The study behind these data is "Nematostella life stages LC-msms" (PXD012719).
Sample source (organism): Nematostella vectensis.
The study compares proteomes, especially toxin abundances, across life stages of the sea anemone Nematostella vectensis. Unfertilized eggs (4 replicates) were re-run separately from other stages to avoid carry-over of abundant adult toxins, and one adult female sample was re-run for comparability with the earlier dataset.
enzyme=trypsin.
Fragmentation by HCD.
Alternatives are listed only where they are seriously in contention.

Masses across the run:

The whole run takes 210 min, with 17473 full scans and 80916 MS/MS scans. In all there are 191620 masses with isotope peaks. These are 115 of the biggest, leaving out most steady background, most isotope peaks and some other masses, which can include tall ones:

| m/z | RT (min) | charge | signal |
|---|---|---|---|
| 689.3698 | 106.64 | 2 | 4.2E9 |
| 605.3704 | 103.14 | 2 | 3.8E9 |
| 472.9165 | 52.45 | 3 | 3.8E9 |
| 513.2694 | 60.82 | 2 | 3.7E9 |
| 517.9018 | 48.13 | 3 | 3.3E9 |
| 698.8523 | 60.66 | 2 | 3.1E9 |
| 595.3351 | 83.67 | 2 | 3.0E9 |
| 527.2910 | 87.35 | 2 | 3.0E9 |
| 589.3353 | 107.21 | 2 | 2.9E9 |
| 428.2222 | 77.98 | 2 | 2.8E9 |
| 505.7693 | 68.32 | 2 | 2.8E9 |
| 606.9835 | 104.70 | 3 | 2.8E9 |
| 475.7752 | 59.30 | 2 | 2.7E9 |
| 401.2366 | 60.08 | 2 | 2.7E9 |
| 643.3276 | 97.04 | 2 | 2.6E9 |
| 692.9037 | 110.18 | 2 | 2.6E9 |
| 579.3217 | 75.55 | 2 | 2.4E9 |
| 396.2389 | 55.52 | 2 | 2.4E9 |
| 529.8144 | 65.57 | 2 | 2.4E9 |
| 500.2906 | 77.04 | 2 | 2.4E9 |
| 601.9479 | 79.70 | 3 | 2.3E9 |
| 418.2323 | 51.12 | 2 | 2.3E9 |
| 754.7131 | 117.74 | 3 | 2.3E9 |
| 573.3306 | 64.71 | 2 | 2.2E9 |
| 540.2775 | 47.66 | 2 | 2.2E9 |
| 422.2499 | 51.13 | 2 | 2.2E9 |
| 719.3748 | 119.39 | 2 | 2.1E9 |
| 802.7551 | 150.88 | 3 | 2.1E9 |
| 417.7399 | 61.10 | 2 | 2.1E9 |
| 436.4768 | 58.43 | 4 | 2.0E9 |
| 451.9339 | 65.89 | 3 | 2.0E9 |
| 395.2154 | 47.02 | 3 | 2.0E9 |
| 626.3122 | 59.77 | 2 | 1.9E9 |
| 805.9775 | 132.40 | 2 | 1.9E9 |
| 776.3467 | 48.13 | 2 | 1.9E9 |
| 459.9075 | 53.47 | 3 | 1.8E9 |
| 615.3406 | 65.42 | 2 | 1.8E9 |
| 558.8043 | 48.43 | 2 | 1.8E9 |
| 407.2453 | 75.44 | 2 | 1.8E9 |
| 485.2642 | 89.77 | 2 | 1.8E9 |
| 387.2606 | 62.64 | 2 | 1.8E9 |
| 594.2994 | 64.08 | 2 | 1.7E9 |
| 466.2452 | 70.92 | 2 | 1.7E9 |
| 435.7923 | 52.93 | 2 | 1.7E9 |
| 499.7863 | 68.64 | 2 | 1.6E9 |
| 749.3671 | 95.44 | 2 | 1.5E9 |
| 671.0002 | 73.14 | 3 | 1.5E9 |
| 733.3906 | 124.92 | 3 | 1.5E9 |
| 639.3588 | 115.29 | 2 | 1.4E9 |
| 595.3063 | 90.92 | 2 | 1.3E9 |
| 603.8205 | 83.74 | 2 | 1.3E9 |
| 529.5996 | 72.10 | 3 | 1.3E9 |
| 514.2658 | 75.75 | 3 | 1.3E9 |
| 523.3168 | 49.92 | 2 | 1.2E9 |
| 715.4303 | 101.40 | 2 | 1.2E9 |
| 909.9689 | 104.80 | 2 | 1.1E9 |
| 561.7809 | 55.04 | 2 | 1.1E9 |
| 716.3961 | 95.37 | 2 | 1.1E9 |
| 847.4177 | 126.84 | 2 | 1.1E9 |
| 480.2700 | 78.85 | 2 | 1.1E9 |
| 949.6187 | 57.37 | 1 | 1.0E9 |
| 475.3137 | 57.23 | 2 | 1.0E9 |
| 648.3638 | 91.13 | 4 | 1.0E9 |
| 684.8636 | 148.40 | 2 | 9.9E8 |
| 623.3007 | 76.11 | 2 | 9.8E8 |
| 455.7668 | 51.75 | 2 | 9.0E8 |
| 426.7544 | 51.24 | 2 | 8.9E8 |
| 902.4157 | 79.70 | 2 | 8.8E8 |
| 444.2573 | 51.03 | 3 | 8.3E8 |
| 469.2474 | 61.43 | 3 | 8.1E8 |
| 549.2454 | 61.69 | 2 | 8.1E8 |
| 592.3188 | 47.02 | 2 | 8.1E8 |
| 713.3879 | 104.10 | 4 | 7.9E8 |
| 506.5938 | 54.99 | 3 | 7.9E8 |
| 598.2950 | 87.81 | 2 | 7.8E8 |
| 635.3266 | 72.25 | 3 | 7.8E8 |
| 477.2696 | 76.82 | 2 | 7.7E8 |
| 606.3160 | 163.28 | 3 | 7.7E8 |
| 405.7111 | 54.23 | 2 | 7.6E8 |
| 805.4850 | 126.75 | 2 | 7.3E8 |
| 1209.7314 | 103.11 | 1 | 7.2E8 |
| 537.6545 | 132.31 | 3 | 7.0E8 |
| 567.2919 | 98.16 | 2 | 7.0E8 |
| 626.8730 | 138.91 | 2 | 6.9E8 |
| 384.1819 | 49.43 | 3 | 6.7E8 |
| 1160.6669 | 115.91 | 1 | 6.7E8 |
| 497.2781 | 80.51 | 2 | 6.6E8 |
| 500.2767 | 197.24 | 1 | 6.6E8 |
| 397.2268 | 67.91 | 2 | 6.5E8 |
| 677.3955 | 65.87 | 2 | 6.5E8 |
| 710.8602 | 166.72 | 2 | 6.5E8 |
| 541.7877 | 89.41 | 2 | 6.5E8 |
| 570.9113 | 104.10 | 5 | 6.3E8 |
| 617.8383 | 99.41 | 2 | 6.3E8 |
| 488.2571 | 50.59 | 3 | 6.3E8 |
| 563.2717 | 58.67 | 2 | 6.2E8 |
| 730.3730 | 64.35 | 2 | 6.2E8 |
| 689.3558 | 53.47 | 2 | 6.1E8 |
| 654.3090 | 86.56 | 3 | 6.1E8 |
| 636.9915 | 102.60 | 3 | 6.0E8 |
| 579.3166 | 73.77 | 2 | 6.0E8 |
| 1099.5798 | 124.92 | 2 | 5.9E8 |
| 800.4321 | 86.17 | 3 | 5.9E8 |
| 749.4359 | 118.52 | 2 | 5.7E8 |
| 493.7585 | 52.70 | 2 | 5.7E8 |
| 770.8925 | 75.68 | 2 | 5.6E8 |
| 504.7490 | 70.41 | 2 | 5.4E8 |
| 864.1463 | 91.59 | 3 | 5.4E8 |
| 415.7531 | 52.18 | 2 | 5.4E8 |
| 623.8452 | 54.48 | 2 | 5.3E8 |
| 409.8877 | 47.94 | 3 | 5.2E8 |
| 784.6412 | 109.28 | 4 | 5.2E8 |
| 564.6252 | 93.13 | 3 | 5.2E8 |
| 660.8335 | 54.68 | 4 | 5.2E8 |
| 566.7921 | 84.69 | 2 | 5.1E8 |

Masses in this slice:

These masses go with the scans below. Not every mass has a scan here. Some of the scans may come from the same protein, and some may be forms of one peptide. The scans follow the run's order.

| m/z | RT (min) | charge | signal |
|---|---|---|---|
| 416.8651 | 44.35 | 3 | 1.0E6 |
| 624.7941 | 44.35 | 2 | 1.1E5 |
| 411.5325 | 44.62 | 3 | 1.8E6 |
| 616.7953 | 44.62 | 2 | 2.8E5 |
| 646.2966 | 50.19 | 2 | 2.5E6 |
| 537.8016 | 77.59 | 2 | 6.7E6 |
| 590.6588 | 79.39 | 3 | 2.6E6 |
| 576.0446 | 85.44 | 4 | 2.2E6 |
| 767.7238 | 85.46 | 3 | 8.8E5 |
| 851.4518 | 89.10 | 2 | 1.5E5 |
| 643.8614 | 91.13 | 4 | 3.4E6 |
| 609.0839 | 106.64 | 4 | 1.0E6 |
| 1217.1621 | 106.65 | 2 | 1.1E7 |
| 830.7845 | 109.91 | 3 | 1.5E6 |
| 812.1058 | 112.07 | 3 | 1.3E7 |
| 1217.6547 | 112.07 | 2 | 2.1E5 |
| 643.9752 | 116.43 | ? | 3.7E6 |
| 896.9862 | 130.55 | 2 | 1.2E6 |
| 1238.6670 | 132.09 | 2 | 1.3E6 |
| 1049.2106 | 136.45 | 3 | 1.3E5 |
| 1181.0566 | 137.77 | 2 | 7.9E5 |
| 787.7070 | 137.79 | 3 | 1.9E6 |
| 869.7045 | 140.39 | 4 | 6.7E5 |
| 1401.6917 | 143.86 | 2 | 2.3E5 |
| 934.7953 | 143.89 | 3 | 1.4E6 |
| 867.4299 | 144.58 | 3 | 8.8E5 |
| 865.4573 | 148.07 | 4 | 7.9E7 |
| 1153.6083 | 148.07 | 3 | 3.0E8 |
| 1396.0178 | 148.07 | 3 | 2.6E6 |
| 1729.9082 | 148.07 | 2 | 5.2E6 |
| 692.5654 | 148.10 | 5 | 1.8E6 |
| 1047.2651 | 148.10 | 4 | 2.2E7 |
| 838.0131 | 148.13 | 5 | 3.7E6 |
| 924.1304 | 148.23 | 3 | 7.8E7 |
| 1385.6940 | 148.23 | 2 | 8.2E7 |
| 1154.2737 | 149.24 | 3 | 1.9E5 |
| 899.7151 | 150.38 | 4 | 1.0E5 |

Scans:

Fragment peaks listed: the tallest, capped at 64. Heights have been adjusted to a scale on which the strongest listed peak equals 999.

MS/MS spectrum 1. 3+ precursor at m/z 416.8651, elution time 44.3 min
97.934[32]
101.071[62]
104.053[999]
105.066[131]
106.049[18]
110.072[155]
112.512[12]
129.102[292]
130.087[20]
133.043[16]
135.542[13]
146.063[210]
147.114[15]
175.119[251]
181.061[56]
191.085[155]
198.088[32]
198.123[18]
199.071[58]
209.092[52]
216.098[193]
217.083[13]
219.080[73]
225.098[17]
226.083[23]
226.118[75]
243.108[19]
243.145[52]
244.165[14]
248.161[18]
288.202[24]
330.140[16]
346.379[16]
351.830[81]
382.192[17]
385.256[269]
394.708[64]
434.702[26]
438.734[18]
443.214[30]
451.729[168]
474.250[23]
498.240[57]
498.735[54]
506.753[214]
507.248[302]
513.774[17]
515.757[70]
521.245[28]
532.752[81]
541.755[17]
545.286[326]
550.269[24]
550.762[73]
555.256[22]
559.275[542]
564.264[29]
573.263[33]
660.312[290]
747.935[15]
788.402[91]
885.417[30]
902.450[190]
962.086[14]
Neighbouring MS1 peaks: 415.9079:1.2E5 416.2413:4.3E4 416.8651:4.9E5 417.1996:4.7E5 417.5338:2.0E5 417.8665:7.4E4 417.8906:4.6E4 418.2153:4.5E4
Candidate peptides:
1. M[Oxidation]AQNKDC[Carbamidomethyl]PIR, probability 99%
From: Amidohydrolase 3 domain-containing protein (NEMVEDRAFT_v1g202708, A7RVE1)
Assignments: 104.053: Imm-M, 545.286: y4, 507.248: y8-NH3++, 660.312: y5, 385.256: y3, 175.119: y1, 506.753: y8-H2O++, 902.450: y7, 451.729: y7++, 191.085: a2, 788.402: y6, 219.080: b2, 515.757: y8++, 394.708: y6++, 101.071: Imm-Q, 243.145: int NK, 885.417: y7-NH3, 443.214: y7-NH3++, 288.202: y2, 243.108: int QN, 133.043: Imm-C(cam)

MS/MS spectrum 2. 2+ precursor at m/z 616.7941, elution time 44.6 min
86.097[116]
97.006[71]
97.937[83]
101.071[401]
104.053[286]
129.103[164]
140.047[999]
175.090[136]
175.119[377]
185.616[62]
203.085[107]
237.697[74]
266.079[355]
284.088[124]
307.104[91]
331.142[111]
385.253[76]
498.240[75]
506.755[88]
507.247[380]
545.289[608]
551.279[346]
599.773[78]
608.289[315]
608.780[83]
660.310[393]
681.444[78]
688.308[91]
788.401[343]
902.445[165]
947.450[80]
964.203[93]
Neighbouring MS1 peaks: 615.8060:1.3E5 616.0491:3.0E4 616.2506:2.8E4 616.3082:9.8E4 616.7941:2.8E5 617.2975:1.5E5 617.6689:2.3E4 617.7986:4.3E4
Compared with scan 1, the neutral mass is about 16.00 Da lighter. The peaks in common include scan 1's y1, y3, y4, y5, y6 and y7. Shifted by that mass: that scan's b2 to 203.085.
Candidate peptides:
1. MAQNKDC[Carbamidomethyl]PIR, probability 90%
From: Amidohydrolase 3 domain-containing protein (NEMVEDRAFT_v1g202708, A7RVE1)
Assignments: 545.289: y4, 101.071: Imm-Q, 660.310: y5, 507.247: y8-NH3++, 175.119: y1, 551.279: y9++, 788.401: y6, 608.289: p-NH3++, 104.053: Imm-M, 902.445: y7, 175.090: a2, 86.097: Imm-L/I, 331.142: b3, 203.085: b2, 688.308: b6, 506.755: y8-H2O++, 385.253: y3

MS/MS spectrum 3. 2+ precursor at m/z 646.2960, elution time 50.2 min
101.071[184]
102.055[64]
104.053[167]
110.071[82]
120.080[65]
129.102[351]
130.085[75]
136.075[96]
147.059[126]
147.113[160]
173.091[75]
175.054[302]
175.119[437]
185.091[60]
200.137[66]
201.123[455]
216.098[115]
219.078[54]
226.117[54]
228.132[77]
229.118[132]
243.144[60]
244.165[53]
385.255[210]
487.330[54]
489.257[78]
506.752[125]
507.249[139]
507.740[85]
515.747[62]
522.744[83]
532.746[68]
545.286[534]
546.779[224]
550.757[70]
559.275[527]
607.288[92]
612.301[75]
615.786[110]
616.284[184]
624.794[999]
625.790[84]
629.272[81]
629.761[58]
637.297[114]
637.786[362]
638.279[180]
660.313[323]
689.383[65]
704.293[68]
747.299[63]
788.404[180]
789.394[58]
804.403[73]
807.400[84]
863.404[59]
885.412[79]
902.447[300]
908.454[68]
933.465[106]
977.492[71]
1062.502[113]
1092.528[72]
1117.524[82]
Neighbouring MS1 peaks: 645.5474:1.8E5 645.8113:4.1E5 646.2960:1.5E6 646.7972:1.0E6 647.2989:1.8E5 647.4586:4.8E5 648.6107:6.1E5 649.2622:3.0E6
Compared with scan 1, the neutral mass is about 43.00 Da heavier. Shared peaks include scan 1's y1, y3, y4, y5, y6 and y7.
Candidate peptides:
1. [Carbamyl]-M[Oxidation]AQNKDC[Carbamidomethyl]PIR, probability 65%
2. anything else, probability 35%
From: Amidohydrolase 3 domain-containing protein (NEMVEDRAFT_v1g202708, A7RVE1), if the peptide is right
Assignments: 545.286: y4, 175.119: y1, 637.786: p-NH3++, 660.313: y5, 902.447: y7, 385.255: y3, 101.071: Imm-Q, 788.404: y6, 104.053: Imm-M, 507.249: y8-NH3++, 506.752: y8-H2O++, 637.297: p-H2O++, 885.412: y7-NH3, 747.299: b6

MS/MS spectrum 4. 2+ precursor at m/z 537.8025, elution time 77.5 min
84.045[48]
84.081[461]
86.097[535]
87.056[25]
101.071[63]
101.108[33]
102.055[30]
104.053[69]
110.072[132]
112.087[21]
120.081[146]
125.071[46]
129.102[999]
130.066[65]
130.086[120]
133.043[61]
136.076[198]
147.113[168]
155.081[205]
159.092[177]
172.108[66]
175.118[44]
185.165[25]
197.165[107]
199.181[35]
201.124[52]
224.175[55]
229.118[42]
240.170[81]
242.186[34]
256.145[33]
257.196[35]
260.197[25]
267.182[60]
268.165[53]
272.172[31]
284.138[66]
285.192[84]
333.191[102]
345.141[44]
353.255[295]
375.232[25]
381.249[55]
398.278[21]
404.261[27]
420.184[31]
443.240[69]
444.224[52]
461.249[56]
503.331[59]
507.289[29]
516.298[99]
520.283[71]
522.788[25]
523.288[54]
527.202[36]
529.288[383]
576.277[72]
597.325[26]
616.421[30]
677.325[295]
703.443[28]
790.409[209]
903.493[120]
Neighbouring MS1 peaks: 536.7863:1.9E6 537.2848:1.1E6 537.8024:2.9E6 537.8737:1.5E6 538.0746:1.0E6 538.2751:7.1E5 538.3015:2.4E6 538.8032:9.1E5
Candidate peptides:
1. [Carbamyl]-KLLTDQWK, probability 90%
From: Amidohydrolase 3 domain-containing protein (NEMVEDRAFT_v1g202708, A7RVE1)
Assignments: 129.102: y1-H2O, 86.097: Imm-L/I, 84.081: Imm-K-NH3, 529.288: p-NH3++, 677.325: y5, 790.409: y6, 159.092: Imm-W, 147.113: y1, 903.493: y7, 130.086: y1-NH3, 333.191: y2, 285.192: b2, 576.277: y4, 443.240: y7-H2O++, 172.108: b1, 101.071: Imm-Q, 267.182: b2-H2O, 461.249: y3, 381.249: b3-NH3, 268.165: b2-NH3, 444.224: y3-NH3, 84.045: Imm-Q-NH3, 345.141: int TDQ, 257.196: a2, 101.108: Imm-K, 597.325: b5-NH3, 398.278: b3

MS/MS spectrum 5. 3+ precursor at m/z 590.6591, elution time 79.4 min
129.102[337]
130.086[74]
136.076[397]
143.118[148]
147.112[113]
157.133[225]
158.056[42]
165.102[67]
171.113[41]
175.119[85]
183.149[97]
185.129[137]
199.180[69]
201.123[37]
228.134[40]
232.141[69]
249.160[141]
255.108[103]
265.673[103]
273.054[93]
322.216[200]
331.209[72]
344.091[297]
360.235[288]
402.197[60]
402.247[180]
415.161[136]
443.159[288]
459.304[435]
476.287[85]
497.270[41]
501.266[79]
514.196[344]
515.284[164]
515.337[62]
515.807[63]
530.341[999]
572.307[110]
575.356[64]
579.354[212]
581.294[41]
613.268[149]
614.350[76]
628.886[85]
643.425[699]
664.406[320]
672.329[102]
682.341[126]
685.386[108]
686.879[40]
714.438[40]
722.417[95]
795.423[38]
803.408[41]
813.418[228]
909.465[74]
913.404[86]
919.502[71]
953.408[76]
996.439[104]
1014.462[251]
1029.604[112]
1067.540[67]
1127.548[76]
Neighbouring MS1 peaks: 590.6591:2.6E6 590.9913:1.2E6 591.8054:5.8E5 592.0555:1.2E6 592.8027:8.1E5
Candidate peptides:
1. C[Pyro-carbamidomethyl]EAVAVKGDTILAVGRK, probability 75%
2. anything else, probability 25%
From: Amidohydrolase 3 domain-containing protein (NEMVEDRAFT_v1g202708, A7RVE1), if the peptide is right
Assignments: 530.341: y5, 643.425: y6, 459.304: y4, 514.196: b5, 129.102: y1-H2O, 664.406: y13++, 344.091: b3, 443.159: b4, 360.235: y3, 1014.462: b10, 157.133: int LA-CO, 579.354: y11++, 322.216: y6++, 613.268: b6, 143.118: int AV-CO, 185.129: int LA, 415.161: a4, 147.112: y1, 1029.604: y10, 996.439: b10-H2O, 265.673: y5++, 273.054: b2, 913.404: b9, 628.886: y12++, 1127.548: b11, 130.086: y1-NH3, 402.197: int KGDT, 171.113: int AV, 228.134: int AVG

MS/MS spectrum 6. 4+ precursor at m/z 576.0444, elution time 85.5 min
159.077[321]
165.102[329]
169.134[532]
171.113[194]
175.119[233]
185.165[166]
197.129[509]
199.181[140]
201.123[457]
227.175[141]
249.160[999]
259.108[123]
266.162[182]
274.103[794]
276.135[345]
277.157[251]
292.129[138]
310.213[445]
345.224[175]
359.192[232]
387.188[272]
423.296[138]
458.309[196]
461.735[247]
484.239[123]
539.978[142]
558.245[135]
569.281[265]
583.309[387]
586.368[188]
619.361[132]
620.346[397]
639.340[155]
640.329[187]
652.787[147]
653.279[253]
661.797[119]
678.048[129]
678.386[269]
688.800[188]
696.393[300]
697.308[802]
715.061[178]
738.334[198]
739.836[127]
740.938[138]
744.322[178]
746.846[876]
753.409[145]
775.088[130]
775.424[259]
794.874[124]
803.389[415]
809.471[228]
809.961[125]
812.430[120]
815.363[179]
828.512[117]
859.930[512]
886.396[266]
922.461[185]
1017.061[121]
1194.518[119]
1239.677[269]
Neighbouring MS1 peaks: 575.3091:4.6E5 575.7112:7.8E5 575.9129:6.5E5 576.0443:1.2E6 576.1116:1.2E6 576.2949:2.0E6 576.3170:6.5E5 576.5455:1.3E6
Candidate peptides:
1. SADIPVLIVAQNGHAAWC[Carbamidomethyl]NHK, probability 99%
From: Amidohydrolase 3 domain-containing protein (NEMVEDRAFT_v1g202708, A7RVE1)
Assignments: 746.846: y13++, 697.308: y12++, 274.103: b3, 169.134: int PV-CO, 859.930: y15++, 197.129: int PV, 310.213: int IPV, 803.389: y14++, 583.309: b6, 159.077: b2, 696.393: b7, 387.188: b4, 678.386: b7-H2O, 886.396: y7, 653.279: y11-NH3++, 359.192: a4, 809.471: b8, 738.334: y13-NH3++, 171.113: int VA, 688.800: y12-NH3++, 266.162: y2-H2O, 815.363: y6, 744.322: y5, 227.175: int LI, 199.181: int LI-CO, 423.296: int IPVL, 558.245: y4, 794.874: y14-NH3++, 484.239: b5, 661.797: y11++, 1194.518: y10

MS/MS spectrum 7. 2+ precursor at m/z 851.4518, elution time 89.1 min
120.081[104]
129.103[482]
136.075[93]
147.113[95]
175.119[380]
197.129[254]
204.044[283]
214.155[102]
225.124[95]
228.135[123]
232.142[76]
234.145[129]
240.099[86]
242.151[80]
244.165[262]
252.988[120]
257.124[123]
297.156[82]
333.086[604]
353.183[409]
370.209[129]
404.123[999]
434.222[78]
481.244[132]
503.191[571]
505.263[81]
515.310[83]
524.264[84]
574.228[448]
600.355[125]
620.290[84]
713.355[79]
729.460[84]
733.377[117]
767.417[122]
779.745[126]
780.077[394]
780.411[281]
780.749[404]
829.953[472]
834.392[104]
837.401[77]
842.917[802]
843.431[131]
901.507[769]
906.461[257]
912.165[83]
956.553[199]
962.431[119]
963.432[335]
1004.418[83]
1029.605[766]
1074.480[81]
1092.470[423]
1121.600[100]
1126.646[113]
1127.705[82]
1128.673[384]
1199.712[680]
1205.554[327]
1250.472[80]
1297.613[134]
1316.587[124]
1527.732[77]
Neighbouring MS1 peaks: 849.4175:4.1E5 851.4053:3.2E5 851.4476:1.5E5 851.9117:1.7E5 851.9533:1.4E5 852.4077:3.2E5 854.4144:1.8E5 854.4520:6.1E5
Candidate peptides:
1. [Carbamyl]-C[Carbamidomethyl]EAVAVKGDTILAVGR, probability 90%
From: Amidohydrolase 3 domain-containing protein (NEMVEDRAFT_v1g202708, A7RVE1)
Assignments: 404.123: b3, 901.507: y9, 1029.605: y10, 1199.712: y12, 333.086: b2, 503.191: b4, 574.228: b5, 1128.673: y11, 175.119: y1, 204.044: b1, 600.355: y12++, 228.135: int AVG, 729.460: y7, 515.310: y10++, 1074.480: b10, 242.151: int AVA, 232.142: y2

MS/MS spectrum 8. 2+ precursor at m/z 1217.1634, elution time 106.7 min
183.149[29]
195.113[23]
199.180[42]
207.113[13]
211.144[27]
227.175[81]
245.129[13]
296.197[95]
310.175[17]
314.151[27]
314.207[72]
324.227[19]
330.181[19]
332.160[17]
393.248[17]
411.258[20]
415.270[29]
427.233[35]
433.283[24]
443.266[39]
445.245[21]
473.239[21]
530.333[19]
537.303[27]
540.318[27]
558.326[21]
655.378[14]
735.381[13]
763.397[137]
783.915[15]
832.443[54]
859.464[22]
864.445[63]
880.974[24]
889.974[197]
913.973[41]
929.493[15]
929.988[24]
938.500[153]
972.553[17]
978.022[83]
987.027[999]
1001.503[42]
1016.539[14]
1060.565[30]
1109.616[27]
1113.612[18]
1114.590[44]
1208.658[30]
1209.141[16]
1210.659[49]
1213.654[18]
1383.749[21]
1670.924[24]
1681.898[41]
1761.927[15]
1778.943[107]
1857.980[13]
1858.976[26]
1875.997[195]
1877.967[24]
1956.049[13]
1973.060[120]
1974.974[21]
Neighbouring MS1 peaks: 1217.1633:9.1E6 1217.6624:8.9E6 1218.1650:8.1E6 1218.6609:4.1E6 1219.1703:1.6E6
Candidate peptides:
1. ILSFPPPPSNGLVLHTPENLYK, probability 99%
From: a variant or close relative of Amidohydrolase 3 domain-containing protein (NEMVEDRAFT_v1g202708, A7RVE1)
Assignments: 987.027: y18++, 889.974: y16++, 1875.997: y17, 938.500: y17++, 763.397: y6, 1973.060: y18, 1778.943: y16, 296.197: b3-H2O, 978.022: y18-H2O++, 227.175: b2, 314.207: b3, 864.445: y7, 832.443: y15-H2O++, 1114.590: y9, 199.180: a2, 1001.503: y8, 1681.898: y15, 443.266: b4-H2O, 1208.658: p-NH3++, 1060.565: y19++, 314.151: int SFP-H2O, 540.318: b5-H2O, 537.303: y4, 1858.976: y17-NH3, 880.974: y16-H2O++, 1670.924: b16, 929.988: y17-NH3++, 195.113: int PP, 1383.749: y12, 558.326: b5, 445.245: int LSFP, 530.333: a5, 1213.654: y10, 332.160: int SFP, 310.175: y2, 929.493: y17-H2O++, 1761.927: y16-NH3, 783.915: y14-H2O++, 655.378: b6, 1857.980: y17-H2O, 245.129: int FP

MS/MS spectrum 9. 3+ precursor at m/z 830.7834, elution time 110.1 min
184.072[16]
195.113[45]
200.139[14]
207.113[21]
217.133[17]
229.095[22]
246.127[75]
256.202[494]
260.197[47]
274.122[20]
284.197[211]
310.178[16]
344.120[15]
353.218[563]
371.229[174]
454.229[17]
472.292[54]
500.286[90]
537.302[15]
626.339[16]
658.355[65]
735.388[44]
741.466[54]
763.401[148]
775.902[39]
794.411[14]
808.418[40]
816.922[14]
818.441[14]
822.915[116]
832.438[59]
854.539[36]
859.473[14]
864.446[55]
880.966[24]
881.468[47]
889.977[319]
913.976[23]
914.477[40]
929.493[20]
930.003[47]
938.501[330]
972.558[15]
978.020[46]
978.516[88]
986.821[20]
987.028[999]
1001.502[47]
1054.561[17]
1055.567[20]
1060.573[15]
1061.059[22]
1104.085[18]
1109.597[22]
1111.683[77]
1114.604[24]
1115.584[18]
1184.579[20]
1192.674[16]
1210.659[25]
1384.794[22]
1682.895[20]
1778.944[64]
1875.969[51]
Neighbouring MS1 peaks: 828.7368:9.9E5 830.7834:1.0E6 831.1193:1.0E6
Against scan 8, the neutral mass is about 57.02 Da heavier. The peaks in common include that scan's y6, y7, y8, y16, y16++, y17++, y18++ and y19++. Shifted by that mass: scan 8's b2 to 284.197, b3 to 371.229.
Candidate peptides:
1. [Carbamidomethyl]-ILSFPPPPSNGLVLHTPENLYK, probability 70%
2. anything else, probability 30%
From: a variant or close relative of Amidohydrolase 3 domain-containing protein (NEMVEDRAFT_v1g202708, A7RVE1), if the peptide is right
Assignments: 987.028: y18++, 353.218: b3-H2O, 256.202: a2, 938.501: y17++, 889.977: y16++, 284.197: b2, 371.229: b3, 763.401: y6, 500.286: b4-H2O, 978.516: y18-NH3++, 1778.944: y16, 832.438: y15-H2O++, 864.446: y7, 1001.502: y8, 881.468: y16-NH3++, 978.020: y18-H2O++, 195.113: int PP, 880.966: y16-H2O++, 929.493: y17-H2O++, 1104.085: y20++, 454.229: int PENL, 310.178: y2, 537.302: y4, 1060.573: y19++

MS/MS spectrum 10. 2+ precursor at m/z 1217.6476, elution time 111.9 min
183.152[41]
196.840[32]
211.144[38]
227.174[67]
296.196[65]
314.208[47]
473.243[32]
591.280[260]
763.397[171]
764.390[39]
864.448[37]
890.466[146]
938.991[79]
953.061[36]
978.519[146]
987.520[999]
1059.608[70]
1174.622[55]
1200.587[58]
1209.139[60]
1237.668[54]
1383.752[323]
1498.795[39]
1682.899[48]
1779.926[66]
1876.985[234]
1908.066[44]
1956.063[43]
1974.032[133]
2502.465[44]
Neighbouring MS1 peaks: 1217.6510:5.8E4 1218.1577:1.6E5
Against scan 8, the neutral mass is about 0.97 Da heavier. The peaks in common include that scan's b2, b3, y6, y7 and y12. Moved by the same mass, divided by the ion's charge: scan 8's y15 to 1682.899, y16 to 1779.926, y16++ to 890.466, y17 to 1876.985, y17++ to 938.991.
Candidate peptides:
1. ILSFPPPPSN[Deamidated]GLVLHTPENLYK, probability 90%
From: a variant or close relative of Amidohydrolase 3 domain-containing protein (NEMVEDRAFT_v1g202708, A7RVE1)
Assignments: 987.520: y18++, 1383.752: y12, 591.280: int PPPPSN[Deamidated], 1876.985: y17, 763.397: y6, 890.466: y16++, 978.519: y18-H2O++, 1974.032: y18, 938.991: y17++, 227.174: b2, 1779.926: y16, 296.196: b3-H2O, 1209.139: p-NH3++, 1682.899: y15, 314.208: b3, 1498.795: y13, 864.448: y7

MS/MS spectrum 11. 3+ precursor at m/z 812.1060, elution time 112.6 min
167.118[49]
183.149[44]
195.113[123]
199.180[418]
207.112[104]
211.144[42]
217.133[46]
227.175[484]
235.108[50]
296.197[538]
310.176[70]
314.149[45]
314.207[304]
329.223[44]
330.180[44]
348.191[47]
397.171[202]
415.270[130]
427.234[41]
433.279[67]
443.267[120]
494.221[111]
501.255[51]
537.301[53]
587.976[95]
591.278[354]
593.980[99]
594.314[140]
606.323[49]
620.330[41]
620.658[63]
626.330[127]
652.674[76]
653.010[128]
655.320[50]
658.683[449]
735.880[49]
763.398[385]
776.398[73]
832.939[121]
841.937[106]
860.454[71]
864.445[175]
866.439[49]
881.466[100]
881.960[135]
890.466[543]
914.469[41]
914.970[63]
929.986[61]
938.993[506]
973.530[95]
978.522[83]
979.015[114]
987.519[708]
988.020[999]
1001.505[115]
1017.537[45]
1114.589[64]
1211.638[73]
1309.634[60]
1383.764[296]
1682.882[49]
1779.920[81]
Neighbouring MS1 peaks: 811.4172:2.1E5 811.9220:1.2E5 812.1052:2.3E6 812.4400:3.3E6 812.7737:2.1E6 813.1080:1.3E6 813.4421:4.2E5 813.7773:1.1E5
The same neutral mass as scan 10, in a different charge state. Recurring here: that scan's y6, y7, y12, y15, y16, y16++, y17++ and y18++.
Candidate peptides:
1. ILSFPPPPSN[Deamidated]GLVLHTPENLYK, probability 95%
From: a variant or close relative of Amidohydrolase 3 domain-containing protein (NEMVEDRAFT_v1g202708, A7RVE1)
Assignments: 988.020: y18++ isotope, 987.519: y18++, 890.466: y16++, 296.197: b3-H2O, 938.993: y17++, 227.175: b2, 199.180: a2, 763.398: y6, 591.278: int PPPPSN[Deamidated], 314.207: b3, 1383.764: y12, 397.171: int PPSN[Deamidated], 864.445: y7, 881.960: y16-NH3++, 195.113: int PP, 832.939: y15-H2O++, 443.267: b4-H2O, 1001.505: y8, 979.015: y18-NH3++, 494.221: int PPPSN[Deamidated], 841.937: y15++, 207.112: int SF-CO, 881.466: y16-H2O++, 978.522: y18-H2O++, 1779.920: y16, 310.176: y2, 1114.589: y9, 929.986: y17-H2O++, 537.301: y4, 501.255: y8++, 235.108: int SF, 1682.882: y15, 167.118: int PP-CO, 348.191: int LSF, 330.180: int LSF-H2O

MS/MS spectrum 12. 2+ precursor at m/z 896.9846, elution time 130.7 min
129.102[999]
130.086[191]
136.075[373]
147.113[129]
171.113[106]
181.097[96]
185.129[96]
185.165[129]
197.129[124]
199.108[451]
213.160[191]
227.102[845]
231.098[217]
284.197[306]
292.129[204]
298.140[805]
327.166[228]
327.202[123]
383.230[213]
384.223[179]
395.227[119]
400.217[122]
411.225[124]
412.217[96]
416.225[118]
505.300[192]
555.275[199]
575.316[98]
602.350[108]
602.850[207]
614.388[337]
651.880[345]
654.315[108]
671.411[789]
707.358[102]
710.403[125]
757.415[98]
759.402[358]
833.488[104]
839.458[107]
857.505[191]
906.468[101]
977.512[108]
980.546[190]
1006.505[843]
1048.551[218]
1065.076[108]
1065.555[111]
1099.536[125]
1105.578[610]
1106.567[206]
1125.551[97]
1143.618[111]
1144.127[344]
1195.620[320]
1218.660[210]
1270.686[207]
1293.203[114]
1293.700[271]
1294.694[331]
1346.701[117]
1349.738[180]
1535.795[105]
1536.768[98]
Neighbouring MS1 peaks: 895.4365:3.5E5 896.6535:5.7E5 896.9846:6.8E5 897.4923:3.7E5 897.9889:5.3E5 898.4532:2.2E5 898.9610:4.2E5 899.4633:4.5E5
Candidate peptides:
1. LGLYQLVGEISDVGTTK, probability 99%
From: Amidohydrolase 3 domain-containing protein (NEMVEDRAFT_v1g202708, A7RVE1)
Assignments: 129.102: y1-H2O, 1006.505: y10, 1105.578: y11, 136.075: Imm-Y, 284.197: b3, 1218.660: y12, 505.300: y5, 130.086: y1-NH3, 147.113: y1, 171.113: b2, 707.358: y7, 575.316: b5

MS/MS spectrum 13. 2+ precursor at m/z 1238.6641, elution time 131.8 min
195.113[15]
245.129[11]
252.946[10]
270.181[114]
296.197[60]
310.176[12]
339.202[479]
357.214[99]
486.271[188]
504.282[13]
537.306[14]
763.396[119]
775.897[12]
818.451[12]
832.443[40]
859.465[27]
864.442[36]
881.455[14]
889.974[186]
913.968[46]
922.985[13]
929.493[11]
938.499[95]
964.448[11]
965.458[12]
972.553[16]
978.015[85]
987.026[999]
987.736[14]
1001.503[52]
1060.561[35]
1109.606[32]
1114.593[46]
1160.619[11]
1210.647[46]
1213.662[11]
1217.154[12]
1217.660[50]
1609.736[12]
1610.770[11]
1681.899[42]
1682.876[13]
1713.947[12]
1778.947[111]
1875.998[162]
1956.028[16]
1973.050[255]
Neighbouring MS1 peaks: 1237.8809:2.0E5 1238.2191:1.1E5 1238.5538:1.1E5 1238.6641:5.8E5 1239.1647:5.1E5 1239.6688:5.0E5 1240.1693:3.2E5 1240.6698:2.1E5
Against scan 8, the neutral mass is about 43.00 Da heavier. Shared peaks include that scan's y15, y16, y16++, y17, y17++, y18, y18++ and y19++. Moved by the same mass: that scan's b2 to 270.181, b3 to 357.214, b16 to 1713.947.
Candidate peptides:
1. [Carbamyl]-ILSFPPPPSNGLVLHTPENLYK, probability 85%
2. anything else, probability 15%
From: a variant or close relative of Amidohydrolase 3 domain-containing protein (NEMVEDRAFT_v1g202708, A7RVE1)
Assignments: 987.026: y18++, 339.202: b3-H2O, 1973.050: y18, 486.271: b4-H2O, 889.974: y16++, 1875.998: y17, 763.396: y6, 270.181: b2, 1778.947: y16, 357.214: b3, 938.499: y17++, 978.015: y18-H2O++, 1001.503: y8, 1114.593: y9, 1681.899: y15, 832.443: y15-H2O++, 864.442: y7, 1060.561: y19++, 1956.028: y18-NH3, 195.113: int PP, 537.306: y4, 881.455: y16-NH3++, 504.282: b4, 310.176: y2, 1713.947: b16, 245.129: int FP, 1160.619: y21++, 1213.662: y10, 929.493: y17-H2O++

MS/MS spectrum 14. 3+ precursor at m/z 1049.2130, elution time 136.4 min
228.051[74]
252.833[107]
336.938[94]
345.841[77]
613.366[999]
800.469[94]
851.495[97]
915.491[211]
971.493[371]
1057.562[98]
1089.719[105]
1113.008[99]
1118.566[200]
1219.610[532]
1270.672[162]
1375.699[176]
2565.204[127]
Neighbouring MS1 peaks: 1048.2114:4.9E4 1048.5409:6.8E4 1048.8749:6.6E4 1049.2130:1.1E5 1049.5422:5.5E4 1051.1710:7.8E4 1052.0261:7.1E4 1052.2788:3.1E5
Candidate peptides:
1. IMKGISAVDPSQSPLGWGVTFGWDPELVR via the M+3 peak, probability 90%
From: Amidohydrolase 3 domain-containing protein (NEMVEDRAFT_v1g202708, A7RVE1)
Assignments: 613.366: y5, 1219.610: y10, 971.493: y8, 915.491: b9, 1118.566: y9, 1375.699: y12, 800.469: b8

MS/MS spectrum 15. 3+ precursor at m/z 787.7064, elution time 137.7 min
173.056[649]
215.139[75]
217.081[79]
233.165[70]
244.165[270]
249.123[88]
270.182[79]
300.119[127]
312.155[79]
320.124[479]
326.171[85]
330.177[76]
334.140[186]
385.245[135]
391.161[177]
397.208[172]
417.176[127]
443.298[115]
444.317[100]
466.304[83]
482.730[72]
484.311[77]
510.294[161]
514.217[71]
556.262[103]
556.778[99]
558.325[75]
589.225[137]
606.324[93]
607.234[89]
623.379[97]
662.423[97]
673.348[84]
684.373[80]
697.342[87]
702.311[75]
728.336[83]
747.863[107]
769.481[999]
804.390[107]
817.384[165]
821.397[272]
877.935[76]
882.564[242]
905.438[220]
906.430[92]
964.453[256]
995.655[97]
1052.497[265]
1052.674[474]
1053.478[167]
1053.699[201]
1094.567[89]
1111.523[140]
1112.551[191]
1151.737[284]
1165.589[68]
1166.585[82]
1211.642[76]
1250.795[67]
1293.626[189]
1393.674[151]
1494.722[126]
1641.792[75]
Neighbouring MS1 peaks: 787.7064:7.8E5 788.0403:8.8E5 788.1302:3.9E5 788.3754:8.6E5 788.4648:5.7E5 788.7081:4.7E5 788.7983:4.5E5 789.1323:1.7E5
Candidate peptides:
1. [Carbamyl]-EFADTIFTGGNIFTMDDAKPK, probability 90%
From: Amidohydrolase 3 domain-containing protein (NEMVEDRAFT_v1g202708, A7RVE1)
Assignments: 173.056: b1, 320.124: b2, 821.397: y15++, 244.165: y2, 1052.497: y9, 905.438: y8, 334.140: int FAD, 391.161: b3, 1393.674: y13, 589.225: b5-H2O, 1494.722: y14, 443.298: y4, 747.863: y14++, 804.390: y7, 607.234: b5, 697.342: y13++, 673.348: y6, 1166.585: y10 isotope, 877.935: y16++, 1641.792: y15, 558.325: y5, 702.311: b6-H2O, 1165.589: y10

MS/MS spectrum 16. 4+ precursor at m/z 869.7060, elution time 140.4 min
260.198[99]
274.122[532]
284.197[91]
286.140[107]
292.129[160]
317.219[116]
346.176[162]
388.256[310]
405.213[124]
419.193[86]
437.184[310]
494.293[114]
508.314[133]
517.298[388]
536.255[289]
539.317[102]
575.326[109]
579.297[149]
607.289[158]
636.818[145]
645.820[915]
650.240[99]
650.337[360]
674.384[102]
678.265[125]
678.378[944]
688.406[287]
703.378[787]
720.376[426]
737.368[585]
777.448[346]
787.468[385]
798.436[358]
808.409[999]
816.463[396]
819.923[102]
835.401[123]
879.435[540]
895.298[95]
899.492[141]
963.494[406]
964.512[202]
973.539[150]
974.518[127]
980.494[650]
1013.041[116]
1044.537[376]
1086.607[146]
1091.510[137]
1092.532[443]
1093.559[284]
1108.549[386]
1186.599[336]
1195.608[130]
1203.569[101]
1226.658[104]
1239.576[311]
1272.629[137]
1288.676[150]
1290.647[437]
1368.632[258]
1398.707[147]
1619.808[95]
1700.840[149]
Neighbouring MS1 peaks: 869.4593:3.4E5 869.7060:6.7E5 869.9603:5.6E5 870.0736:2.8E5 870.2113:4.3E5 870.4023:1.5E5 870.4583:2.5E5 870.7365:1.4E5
Candidate peptides:
1. LGLYQLVGEISDVGTTKPIAEPTEM[Oxidation]LWEAGIK via the M+1 peak, probability 99%
From: Amidohydrolase 3 domain-containing protein (NEMVEDRAFT_v1g202708, A7RVE1)
Assignments: 645.820: y11++, 703.378: y6, 1092.532: y9, 1290.647: y11, 963.494: y8, 816.463: y7, 517.298: y5, 787.468: b7, 1044.537: y19++, 798.436: y7-H2O, 1186.599: y22-NH3++, 388.256: y4, 688.406: b6, 292.129: int YQ, 973.539: b9, 1288.676: b12, 1700.840: y15, 1086.607: b10, 636.818: y11-H2O++, 1272.629: y11-H2O, 405.213: int LYQ, 317.219: y3, 575.326: b5, 286.140: int VGE, 260.198: y2, 284.197: b3

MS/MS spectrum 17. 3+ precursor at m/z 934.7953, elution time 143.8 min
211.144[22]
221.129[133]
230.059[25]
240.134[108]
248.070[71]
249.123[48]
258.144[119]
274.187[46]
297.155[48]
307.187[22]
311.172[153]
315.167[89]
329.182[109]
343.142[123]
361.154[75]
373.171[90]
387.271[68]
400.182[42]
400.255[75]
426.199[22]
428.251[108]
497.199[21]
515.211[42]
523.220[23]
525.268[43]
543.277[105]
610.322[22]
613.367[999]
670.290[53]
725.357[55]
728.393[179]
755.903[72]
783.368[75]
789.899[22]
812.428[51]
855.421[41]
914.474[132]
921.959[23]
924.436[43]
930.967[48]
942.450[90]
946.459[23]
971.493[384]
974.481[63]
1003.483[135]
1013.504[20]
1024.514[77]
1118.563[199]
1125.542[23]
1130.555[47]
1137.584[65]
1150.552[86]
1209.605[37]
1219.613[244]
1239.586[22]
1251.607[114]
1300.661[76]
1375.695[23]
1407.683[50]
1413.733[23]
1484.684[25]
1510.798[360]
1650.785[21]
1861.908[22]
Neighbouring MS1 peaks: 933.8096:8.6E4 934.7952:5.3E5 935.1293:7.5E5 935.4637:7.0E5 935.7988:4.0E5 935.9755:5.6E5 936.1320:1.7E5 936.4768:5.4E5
Candidate peptides:
1. GISAVDPSQSPLGW[Dioxidation]GVTFGWDPELVR, probability 85%
2. anything else, probability 15%
From: Amidohydrolase 3 domain-containing protein (NEMVEDRAFT_v1g202708, A7RVE1)
Assignments: 613.367: y5, 971.493: y8, 1219.613: y10, 1118.563: y9, 728.393: y6, 311.172: b4-H2O, 221.129: int TF-CO, 914.474: y7, 258.144: b3, 329.182: b4, 240.134: b3-H2O, 428.251: b5, 543.277: b6, 373.171: int SAVD, 942.450: b10, 1300.661: y11-H2O, 400.255: a5, 387.271: y3, 974.481: y17++, 249.123: int TF, 930.967: y16++, 1130.555: y20++, 274.187: y2, 525.268: b6-H2O, 924.436: b10-H2O, 400.182: int PSQS, 855.421: b9, 1209.605: b13, 921.959: y16-H2O++, 1375.695: y12, 610.322: int PSQSPL, 211.144: int PL, 307.187: y5++, 1650.785: y14

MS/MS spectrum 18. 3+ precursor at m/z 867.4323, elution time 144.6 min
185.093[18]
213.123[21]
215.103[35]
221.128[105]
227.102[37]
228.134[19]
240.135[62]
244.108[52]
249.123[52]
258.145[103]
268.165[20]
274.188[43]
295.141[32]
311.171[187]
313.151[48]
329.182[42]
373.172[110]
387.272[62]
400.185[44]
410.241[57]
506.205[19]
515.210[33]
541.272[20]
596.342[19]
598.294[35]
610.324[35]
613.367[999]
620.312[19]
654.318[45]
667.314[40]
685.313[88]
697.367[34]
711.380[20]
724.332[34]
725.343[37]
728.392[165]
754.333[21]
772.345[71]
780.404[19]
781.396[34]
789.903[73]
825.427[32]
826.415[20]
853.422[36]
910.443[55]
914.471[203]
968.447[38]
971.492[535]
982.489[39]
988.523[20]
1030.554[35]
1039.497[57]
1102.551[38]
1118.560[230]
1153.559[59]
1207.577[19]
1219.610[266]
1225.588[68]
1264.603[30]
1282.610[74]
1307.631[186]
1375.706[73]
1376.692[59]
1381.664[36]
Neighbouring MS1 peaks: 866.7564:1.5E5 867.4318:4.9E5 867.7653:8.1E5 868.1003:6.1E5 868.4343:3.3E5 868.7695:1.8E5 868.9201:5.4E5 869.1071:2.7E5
Against scan 17, this peptide measures about 202.09 Da lighter. Shared peaks include that scan's y3, y5, y6, y7, y8, y9, y10 and y12.
Candidate peptides:
1. SAVDPSQSPLGWGVTFGWDPELVR, probability 99%
From: Amidohydrolase 3 domain-containing protein (NEMVEDRAFT_v1g202708, A7RVE1)
Assignments: 613.367: y5, 971.492: y8, 1219.610: y10, 1118.560: y9, 914.471: y7, 728.392: y6, 373.172: b4, 221.128: int TF-CO, 258.145: b3, 685.313: b7, 1282.610: b13, 1375.706: y12, 772.345: b8, 1225.588: b12, 387.272: y3, 240.135: b3-H2O, 1039.497: b11, 249.123: int TF, 244.108: int GW, 313.151: int PSQ, 400.185: int PSQS, 274.188: y2, 667.314: b7-H2O, 982.489: b10, 227.102: int PE, 1381.664: b14, 215.103: int VD, 781.396: y13++, 295.141: int PSQ-H2O, 1264.603: b13-H2O, 754.333: b8-H2O, 268.165: int PLG, 1207.577: b12-H2O, 506.205: int FGWD, 596.342: y5-NH3, 185.093: int PS

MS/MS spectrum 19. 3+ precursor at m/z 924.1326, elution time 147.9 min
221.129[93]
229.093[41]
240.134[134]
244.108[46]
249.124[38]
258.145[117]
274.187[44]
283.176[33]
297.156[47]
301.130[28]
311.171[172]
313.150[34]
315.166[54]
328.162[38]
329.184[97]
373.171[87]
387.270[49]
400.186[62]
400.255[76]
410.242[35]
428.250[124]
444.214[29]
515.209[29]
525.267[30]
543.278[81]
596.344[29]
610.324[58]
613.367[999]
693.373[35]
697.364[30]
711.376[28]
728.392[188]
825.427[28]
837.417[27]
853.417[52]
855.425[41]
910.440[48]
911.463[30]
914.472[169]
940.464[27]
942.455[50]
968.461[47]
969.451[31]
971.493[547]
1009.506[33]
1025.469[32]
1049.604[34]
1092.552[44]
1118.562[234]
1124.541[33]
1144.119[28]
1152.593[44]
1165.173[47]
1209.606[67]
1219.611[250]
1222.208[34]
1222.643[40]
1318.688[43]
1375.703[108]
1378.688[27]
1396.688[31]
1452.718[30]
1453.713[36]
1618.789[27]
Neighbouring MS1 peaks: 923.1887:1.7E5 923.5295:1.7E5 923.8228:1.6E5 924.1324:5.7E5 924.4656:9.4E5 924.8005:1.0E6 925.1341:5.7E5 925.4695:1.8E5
Compared with scan 17, this peptide measures about 31.99 Da lighter. Recurring here: scan 17's y3, y5, y6, y7, y8, y9, y10 and y12. Shifted by that mass: scan 17's y14 to 1618.789.
Candidate peptides:
1. GISAVDPSQSPLGWGVTFGWDPELVR, probability 99%
From: Amidohydrolase 3 domain-containing protein (NEMVEDRAFT_v1g202708, A7RVE1)
Assignments: 613.367: y5, 971.493: y8, 1219.611: y10, 1118.562: y9, 728.392: y6, 311.171: b4-H2O, 914.472: y7, 240.134: b3-H2O, 428.250: b5, 258.145: b3, 1375.703: y12, 329.184: b4, 221.129: int TF-CO, 373.171: int SAVD, 543.278: b6, 400.255: a5, 1209.606: b13, 400.186: int PSQS, 942.455: b10, 387.270: y3, 244.108: int GW, 274.187: y2, 1152.593: b12, 1318.688: y11, 855.425: b9, 249.124: int TF, 1453.713: b15 isotope, 410.242: b5-H2O, 313.150: int PSQ, 525.267: b6-H2O, 1452.718: b15, 596.344: y5-NH3, 711.376: y6-NH3, 301.130: int GWG, 1618.789: y14, 837.417: b9-H2O

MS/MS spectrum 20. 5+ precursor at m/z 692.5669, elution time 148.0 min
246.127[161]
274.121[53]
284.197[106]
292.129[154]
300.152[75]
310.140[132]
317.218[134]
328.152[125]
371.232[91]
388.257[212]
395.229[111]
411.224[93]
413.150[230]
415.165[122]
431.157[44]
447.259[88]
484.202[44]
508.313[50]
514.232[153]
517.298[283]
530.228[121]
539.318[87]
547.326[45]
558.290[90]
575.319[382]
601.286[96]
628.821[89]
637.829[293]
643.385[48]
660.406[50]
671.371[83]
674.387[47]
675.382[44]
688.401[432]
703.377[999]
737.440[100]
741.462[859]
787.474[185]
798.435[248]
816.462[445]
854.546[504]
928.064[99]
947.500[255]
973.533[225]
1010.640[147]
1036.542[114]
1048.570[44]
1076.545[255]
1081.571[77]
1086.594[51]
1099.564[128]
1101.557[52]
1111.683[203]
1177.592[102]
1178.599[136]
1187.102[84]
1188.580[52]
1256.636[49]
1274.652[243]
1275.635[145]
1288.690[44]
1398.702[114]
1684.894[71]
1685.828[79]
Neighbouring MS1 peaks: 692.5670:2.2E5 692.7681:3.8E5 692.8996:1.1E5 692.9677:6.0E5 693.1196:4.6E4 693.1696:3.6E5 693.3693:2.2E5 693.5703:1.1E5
Candidate peptides:
1. LGLYQLVGEISDVGTTKPIAEPTEMLWEAGIK, probability 99%
From: Amidohydrolase 3 domain-containing protein (NEMVEDRAFT_v1g202708, A7RVE1)
Assignments: 703.377: y6, 816.462: y7, 688.401: b6, 575.319: b5, 637.829: y11++, 517.298: y5, 1076.545: y9, 947.500: y8, 1274.652: y11, 973.533: b9, 388.257: y4, 787.474: b7, 292.129: int YQ, 1178.599: y22-NH3++, 317.218: y3, 310.140: int EPT-H2O, 328.152: int EPT, 1036.542: y19++, 284.197: b3, 1177.592: y10, 411.224: int PIAE, 371.232: y4-NH3, 558.290: b5-NH3, 628.821: y11-H2O++, 447.259: b4, 1187.102: y22++, 671.371: b6-NH3, 660.406: a6, 1256.636: y11-H2O, 547.326: a5, 1288.690: b12

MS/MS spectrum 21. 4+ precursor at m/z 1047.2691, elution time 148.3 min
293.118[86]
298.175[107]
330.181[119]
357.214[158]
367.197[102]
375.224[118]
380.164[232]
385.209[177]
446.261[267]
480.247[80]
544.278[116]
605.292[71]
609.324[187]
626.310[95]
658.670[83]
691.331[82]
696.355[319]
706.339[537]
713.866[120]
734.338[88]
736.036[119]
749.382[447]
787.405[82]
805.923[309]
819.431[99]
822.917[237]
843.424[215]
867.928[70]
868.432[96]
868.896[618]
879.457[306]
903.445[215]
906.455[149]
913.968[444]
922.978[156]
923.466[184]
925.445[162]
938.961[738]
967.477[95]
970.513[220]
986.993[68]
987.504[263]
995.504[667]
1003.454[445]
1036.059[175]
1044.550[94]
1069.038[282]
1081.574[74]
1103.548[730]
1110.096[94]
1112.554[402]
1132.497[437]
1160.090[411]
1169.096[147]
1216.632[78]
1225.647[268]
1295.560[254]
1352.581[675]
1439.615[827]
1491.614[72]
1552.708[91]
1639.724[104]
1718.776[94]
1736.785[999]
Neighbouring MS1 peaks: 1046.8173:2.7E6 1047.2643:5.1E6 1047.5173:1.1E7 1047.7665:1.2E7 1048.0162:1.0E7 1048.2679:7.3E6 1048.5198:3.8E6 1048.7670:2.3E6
Candidate peptides:
1. TMFPGFIEPHQHAIQAAIFSILPSISGYEC[Carbamidomethyl]FSYAEVK, probability 99%
From: Amidohydrolase 3 domain-containing protein (NEMVEDRAFT_v1g202708, A7RVE1)
Assignments: 1736.785: y15, 1439.615: y12, 938.961: b17++, 1103.548: b20-H2O++, 1352.581: y11, 995.504: b18++, 868.896: y15++, 1003.454: y8, 1132.497: y9, 1160.090: b21-H2O++, 1112.554: b20++, 696.355: y6, 1069.038: b19++, 1225.647: b22++, 446.261: y4, 1295.560: y10, 380.164: b3, 903.445: b16++, 843.424: y7, 609.324: y5, 385.209: int PSIS, 925.445: y16++, 357.214: y3-H2O, 1169.096: b21++, 375.224: y3, 544.278: int PGFIE, 298.175: int LPS, 1639.724: y14, 868.432: b15++ isotope, 626.310: b17+++, 1718.776: y15-H2O, 1552.708: y13, 1216.632: b22-H2O++, 605.292: int PSISGY, 867.928: b15++, 986.993: b18-NH3++

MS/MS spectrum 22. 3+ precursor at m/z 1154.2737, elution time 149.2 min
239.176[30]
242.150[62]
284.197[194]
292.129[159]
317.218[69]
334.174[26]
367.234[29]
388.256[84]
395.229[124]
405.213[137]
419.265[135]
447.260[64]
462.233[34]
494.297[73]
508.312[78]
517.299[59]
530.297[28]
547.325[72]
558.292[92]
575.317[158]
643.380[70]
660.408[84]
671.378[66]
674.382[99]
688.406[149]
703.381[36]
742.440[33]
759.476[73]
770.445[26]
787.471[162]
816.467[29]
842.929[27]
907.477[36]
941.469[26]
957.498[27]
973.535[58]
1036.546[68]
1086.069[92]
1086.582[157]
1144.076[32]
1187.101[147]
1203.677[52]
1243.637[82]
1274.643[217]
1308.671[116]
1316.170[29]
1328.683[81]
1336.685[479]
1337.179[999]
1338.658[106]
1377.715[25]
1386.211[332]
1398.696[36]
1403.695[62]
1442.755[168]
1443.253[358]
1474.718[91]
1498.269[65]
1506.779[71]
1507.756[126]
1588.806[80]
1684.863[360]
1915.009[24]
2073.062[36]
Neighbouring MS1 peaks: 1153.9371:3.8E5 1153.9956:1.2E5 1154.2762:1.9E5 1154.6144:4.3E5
Candidate peptides:
1. LGLYNLVGEISDVGTTKP[Oxidation]IAEPTEMLWEAGIK, probability 85%
2. anything else, probability 15%
From: a variant or close relative of Amidohydrolase 3 domain-containing protein (NEMVEDRAFT_v1g202708, A7RVE1)
Assignments: 1274.643: b12, 284.197: b3, 419.265: a4, 1507.756: y28++, 674.382: b6, 1474.718: y13, 388.256: y4, 317.218: y3, 447.260: b4, 1403.695: y12, 517.299: y5, 703.381: y6, 1316.170: y24++, 816.467: y7

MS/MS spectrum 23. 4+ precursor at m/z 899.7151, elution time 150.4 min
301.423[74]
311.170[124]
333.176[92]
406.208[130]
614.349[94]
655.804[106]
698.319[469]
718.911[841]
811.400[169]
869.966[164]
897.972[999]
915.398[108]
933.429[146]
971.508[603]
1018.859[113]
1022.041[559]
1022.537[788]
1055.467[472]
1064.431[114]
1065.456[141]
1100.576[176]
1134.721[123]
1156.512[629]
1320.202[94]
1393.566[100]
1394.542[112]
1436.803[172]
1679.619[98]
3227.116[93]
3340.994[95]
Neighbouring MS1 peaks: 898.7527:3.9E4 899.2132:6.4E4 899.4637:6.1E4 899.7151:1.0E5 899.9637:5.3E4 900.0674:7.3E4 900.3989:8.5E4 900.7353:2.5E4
Candidate peptides:
1. GISAVDPSQSPLGWGVTFGWDPELVRDLPALDAK via the M+2 peak, probability 60%
2. anything else, probability 40%
From: Amidohydrolase 3 domain-containing protein (NEMVEDRAFT_v1g202708, A7RVE1), if the peptide is right
Assignments: 897.972: y16++, 718.911: y13++, 1022.537: y18++ isotope, 971.508: y17++, 1022.041: y18++, 1436.803: y13, 311.170: b4-H2O, 614.349: y6, 333.176: y3

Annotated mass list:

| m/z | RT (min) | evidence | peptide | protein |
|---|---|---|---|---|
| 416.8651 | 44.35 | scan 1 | M[Oxidation]AQNKDC[Carbamidomethyl]PIR | Amidohydrolase 3 domain-containing protein (A7RVE1) |
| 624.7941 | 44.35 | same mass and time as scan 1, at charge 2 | M[Oxidation]AQNKDC[Carbamidomethyl]PIR | Amidohydrolase 3 domain-containing protein (A7RVE1) |
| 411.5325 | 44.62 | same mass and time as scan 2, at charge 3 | MAQNKDC[Carbamidomethyl]PIR | Amidohydrolase 3 domain-containing protein (A7RVE1) |
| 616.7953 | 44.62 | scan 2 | MAQNKDC[Carbamidomethyl]PIR | Amidohydrolase 3 domain-containing protein (A7RVE1) |
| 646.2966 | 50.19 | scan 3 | [Carbamyl]-M[Oxidation]AQNKDC[Carbamidomethyl]PIR (uncertain) | Amidohydrolase 3 domain-containing protein (A7RVE1), if the peptide is right |
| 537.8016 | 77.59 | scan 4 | [Carbamyl]-KLLTDQWK | Amidohydrolase 3 domain-containing protein (A7RVE1) |
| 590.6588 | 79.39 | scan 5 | C[Pyro-carbamidomethyl]EAVAVKGDTILAVGRK (uncertain) | Amidohydrolase 3 domain-containing protein (A7RVE1), if the peptide is right |
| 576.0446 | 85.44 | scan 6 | SADIPVLIVAQNGHAAWC[Carbamidomethyl]NHK | Amidohydrolase 3 domain-containing protein (A7RVE1) |
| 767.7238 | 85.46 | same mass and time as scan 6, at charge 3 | SADIPVLIVAQNGHAAWC[Carbamidomethyl]NHK | Amidohydrolase 3 domain-containing protein (A7RVE1) |
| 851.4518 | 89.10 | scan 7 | [Carbamyl]-C[Carbamidomethyl]EAVAVKGDTILAVGR | Amidohydrolase 3 domain-containing protein (A7RVE1) |
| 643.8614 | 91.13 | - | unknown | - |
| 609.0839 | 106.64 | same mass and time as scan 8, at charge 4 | ILSFPPPPSNGLVLHTPENLYK | a variant or close relative of Amidohydrolase 3 domain-containing protein (A7RVE1) |
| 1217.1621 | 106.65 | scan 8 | ILSFPPPPSNGLVLHTPENLYK | a variant or close relative of Amidohydrolase 3 domain-containing protein (A7RVE1) |
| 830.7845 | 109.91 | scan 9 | [Carbamidomethyl]-ILSFPPPPSNGLVLHTPENLYK (uncertain) | a variant or close relative of Amidohydrolase 3 domain-containing protein (A7RVE1), if the peptide is right |
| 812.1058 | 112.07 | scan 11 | ILSFPPPPSN[Deamidated]GLVLHTPENLYK | a variant or close relative of Amidohydrolase 3 domain-containing protein (A7RVE1) |
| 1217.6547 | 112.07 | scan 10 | ILSFPPPPSN[Deamidated]GLVLHTPENLYK | a variant or close relative of Amidohydrolase 3 domain-containing protein (A7RVE1) |
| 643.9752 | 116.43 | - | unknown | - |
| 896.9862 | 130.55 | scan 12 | LGLYQLVGEISDVGTTK | Amidohydrolase 3 domain-containing protein (A7RVE1) |
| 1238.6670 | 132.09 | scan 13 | [Carbamyl]-ILSFPPPPSNGLVLHTPENLYK | a variant or close relative of Amidohydrolase 3 domain-containing protein (A7RVE1) |
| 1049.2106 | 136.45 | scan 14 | IMKGISAVDPSQSPLGWGVTFGWDPELVR via the M+3 peak | Amidohydrolase 3 domain-containing protein (A7RVE1) |
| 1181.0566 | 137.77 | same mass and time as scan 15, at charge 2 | [Carbamyl]-EFADTIFTGGNIFTMDDAKPK | Amidohydrolase 3 domain-containing protein (A7RVE1) |
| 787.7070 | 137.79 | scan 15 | [Carbamyl]-EFADTIFTGGNIFTMDDAKPK | Amidohydrolase 3 domain-containing protein (A7RVE1) |
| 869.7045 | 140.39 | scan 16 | LGLYQLVGEISDVGTTKPIAEPTEM[Oxidation]LWEAGIK via the M+1 peak | Amidohydrolase 3 domain-containing protein (A7RVE1) |
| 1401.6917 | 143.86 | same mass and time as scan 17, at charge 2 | GISAVDPSQSPLGW[Dioxidation]GVTFGWDPELVR | Amidohydrolase 3 domain-containing protein (A7RVE1) |
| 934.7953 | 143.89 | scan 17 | GISAVDPSQSPLGW[Dioxidation]GVTFGWDPELVR | Amidohydrolase 3 domain-containing protein (A7RVE1) |
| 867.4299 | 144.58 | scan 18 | SAVDPSQSPLGWGVTFGWDPELVR | Amidohydrolase 3 domain-containing protein (A7RVE1) |
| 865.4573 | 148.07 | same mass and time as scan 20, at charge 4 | LGLYQLVGEISDVGTTKPIAEPTEMLWEAGIK | Amidohydrolase 3 domain-containing protein (A7RVE1) |
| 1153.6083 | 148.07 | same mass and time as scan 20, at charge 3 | LGLYQLVGEISDVGTTKPIAEPTEMLWEAGIK | Amidohydrolase 3 domain-containing protein (A7RVE1) |
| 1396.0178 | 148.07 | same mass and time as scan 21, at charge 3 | TMFPGFIEPHQHAIQAAIFSILPSISGYEC[Carbamidomethyl]FSYAEVK | Amidohydrolase 3 domain-containing protein (A7RVE1) |
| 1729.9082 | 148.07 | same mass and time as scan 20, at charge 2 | LGLYQLVGEISDVGTTKPIAEPTEMLWEAGIK | Amidohydrolase 3 domain-containing protein (A7RVE1) |
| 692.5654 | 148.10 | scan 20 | LGLYQLVGEISDVGTTKPIAEPTEMLWEAGIK | Amidohydrolase 3 domain-containing protein (A7RVE1) |
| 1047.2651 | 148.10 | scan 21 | TMFPGFIEPHQHAIQAAIFSILPSISGYEC[Carbamidomethyl]FSYAEVK | Amidohydrolase 3 domain-containing protein (A7RVE1) |
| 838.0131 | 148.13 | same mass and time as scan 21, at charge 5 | TMFPGFIEPHQHAIQAAIFSILPSISGYEC[Carbamidomethyl]FSYAEVK | Amidohydrolase 3 domain-containing protein (A7RVE1) |
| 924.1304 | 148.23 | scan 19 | GISAVDPSQSPLGWGVTFGWDPELVR | Amidohydrolase 3 domain-containing protein (A7RVE1) |
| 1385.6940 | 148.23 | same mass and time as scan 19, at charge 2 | GISAVDPSQSPLGWGVTFGWDPELVR | Amidohydrolase 3 domain-containing protein (A7RVE1) |
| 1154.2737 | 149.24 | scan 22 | LGLYNLVGEISDVGTTKP[Oxidation]IAEPTEMLWEAGIK | a variant or close relative of Amidohydrolase 3 domain-containing protein (A7RVE1) |
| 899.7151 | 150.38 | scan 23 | GISAVDPSQSPLGWGVTFGWDPELVRDLPALDAK via the M+2 peak (uncertain) | Amidohydrolase 3 domain-containing protein (A7RVE1), if the peptide is right |

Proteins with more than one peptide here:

- Scans 1, 2, 4, 6, 7, 8, 10, 11, 12, 13, 14, 15, 16, 17, 18, 19, 20, 21 and 22: 13 peptides of Amidohydrolase 3 domain-containing protein (NEMVEDRAFT_v1g202708, A7RVE1) or of its close relatives. Scans 3, 5, 9 and 23 may belong here too.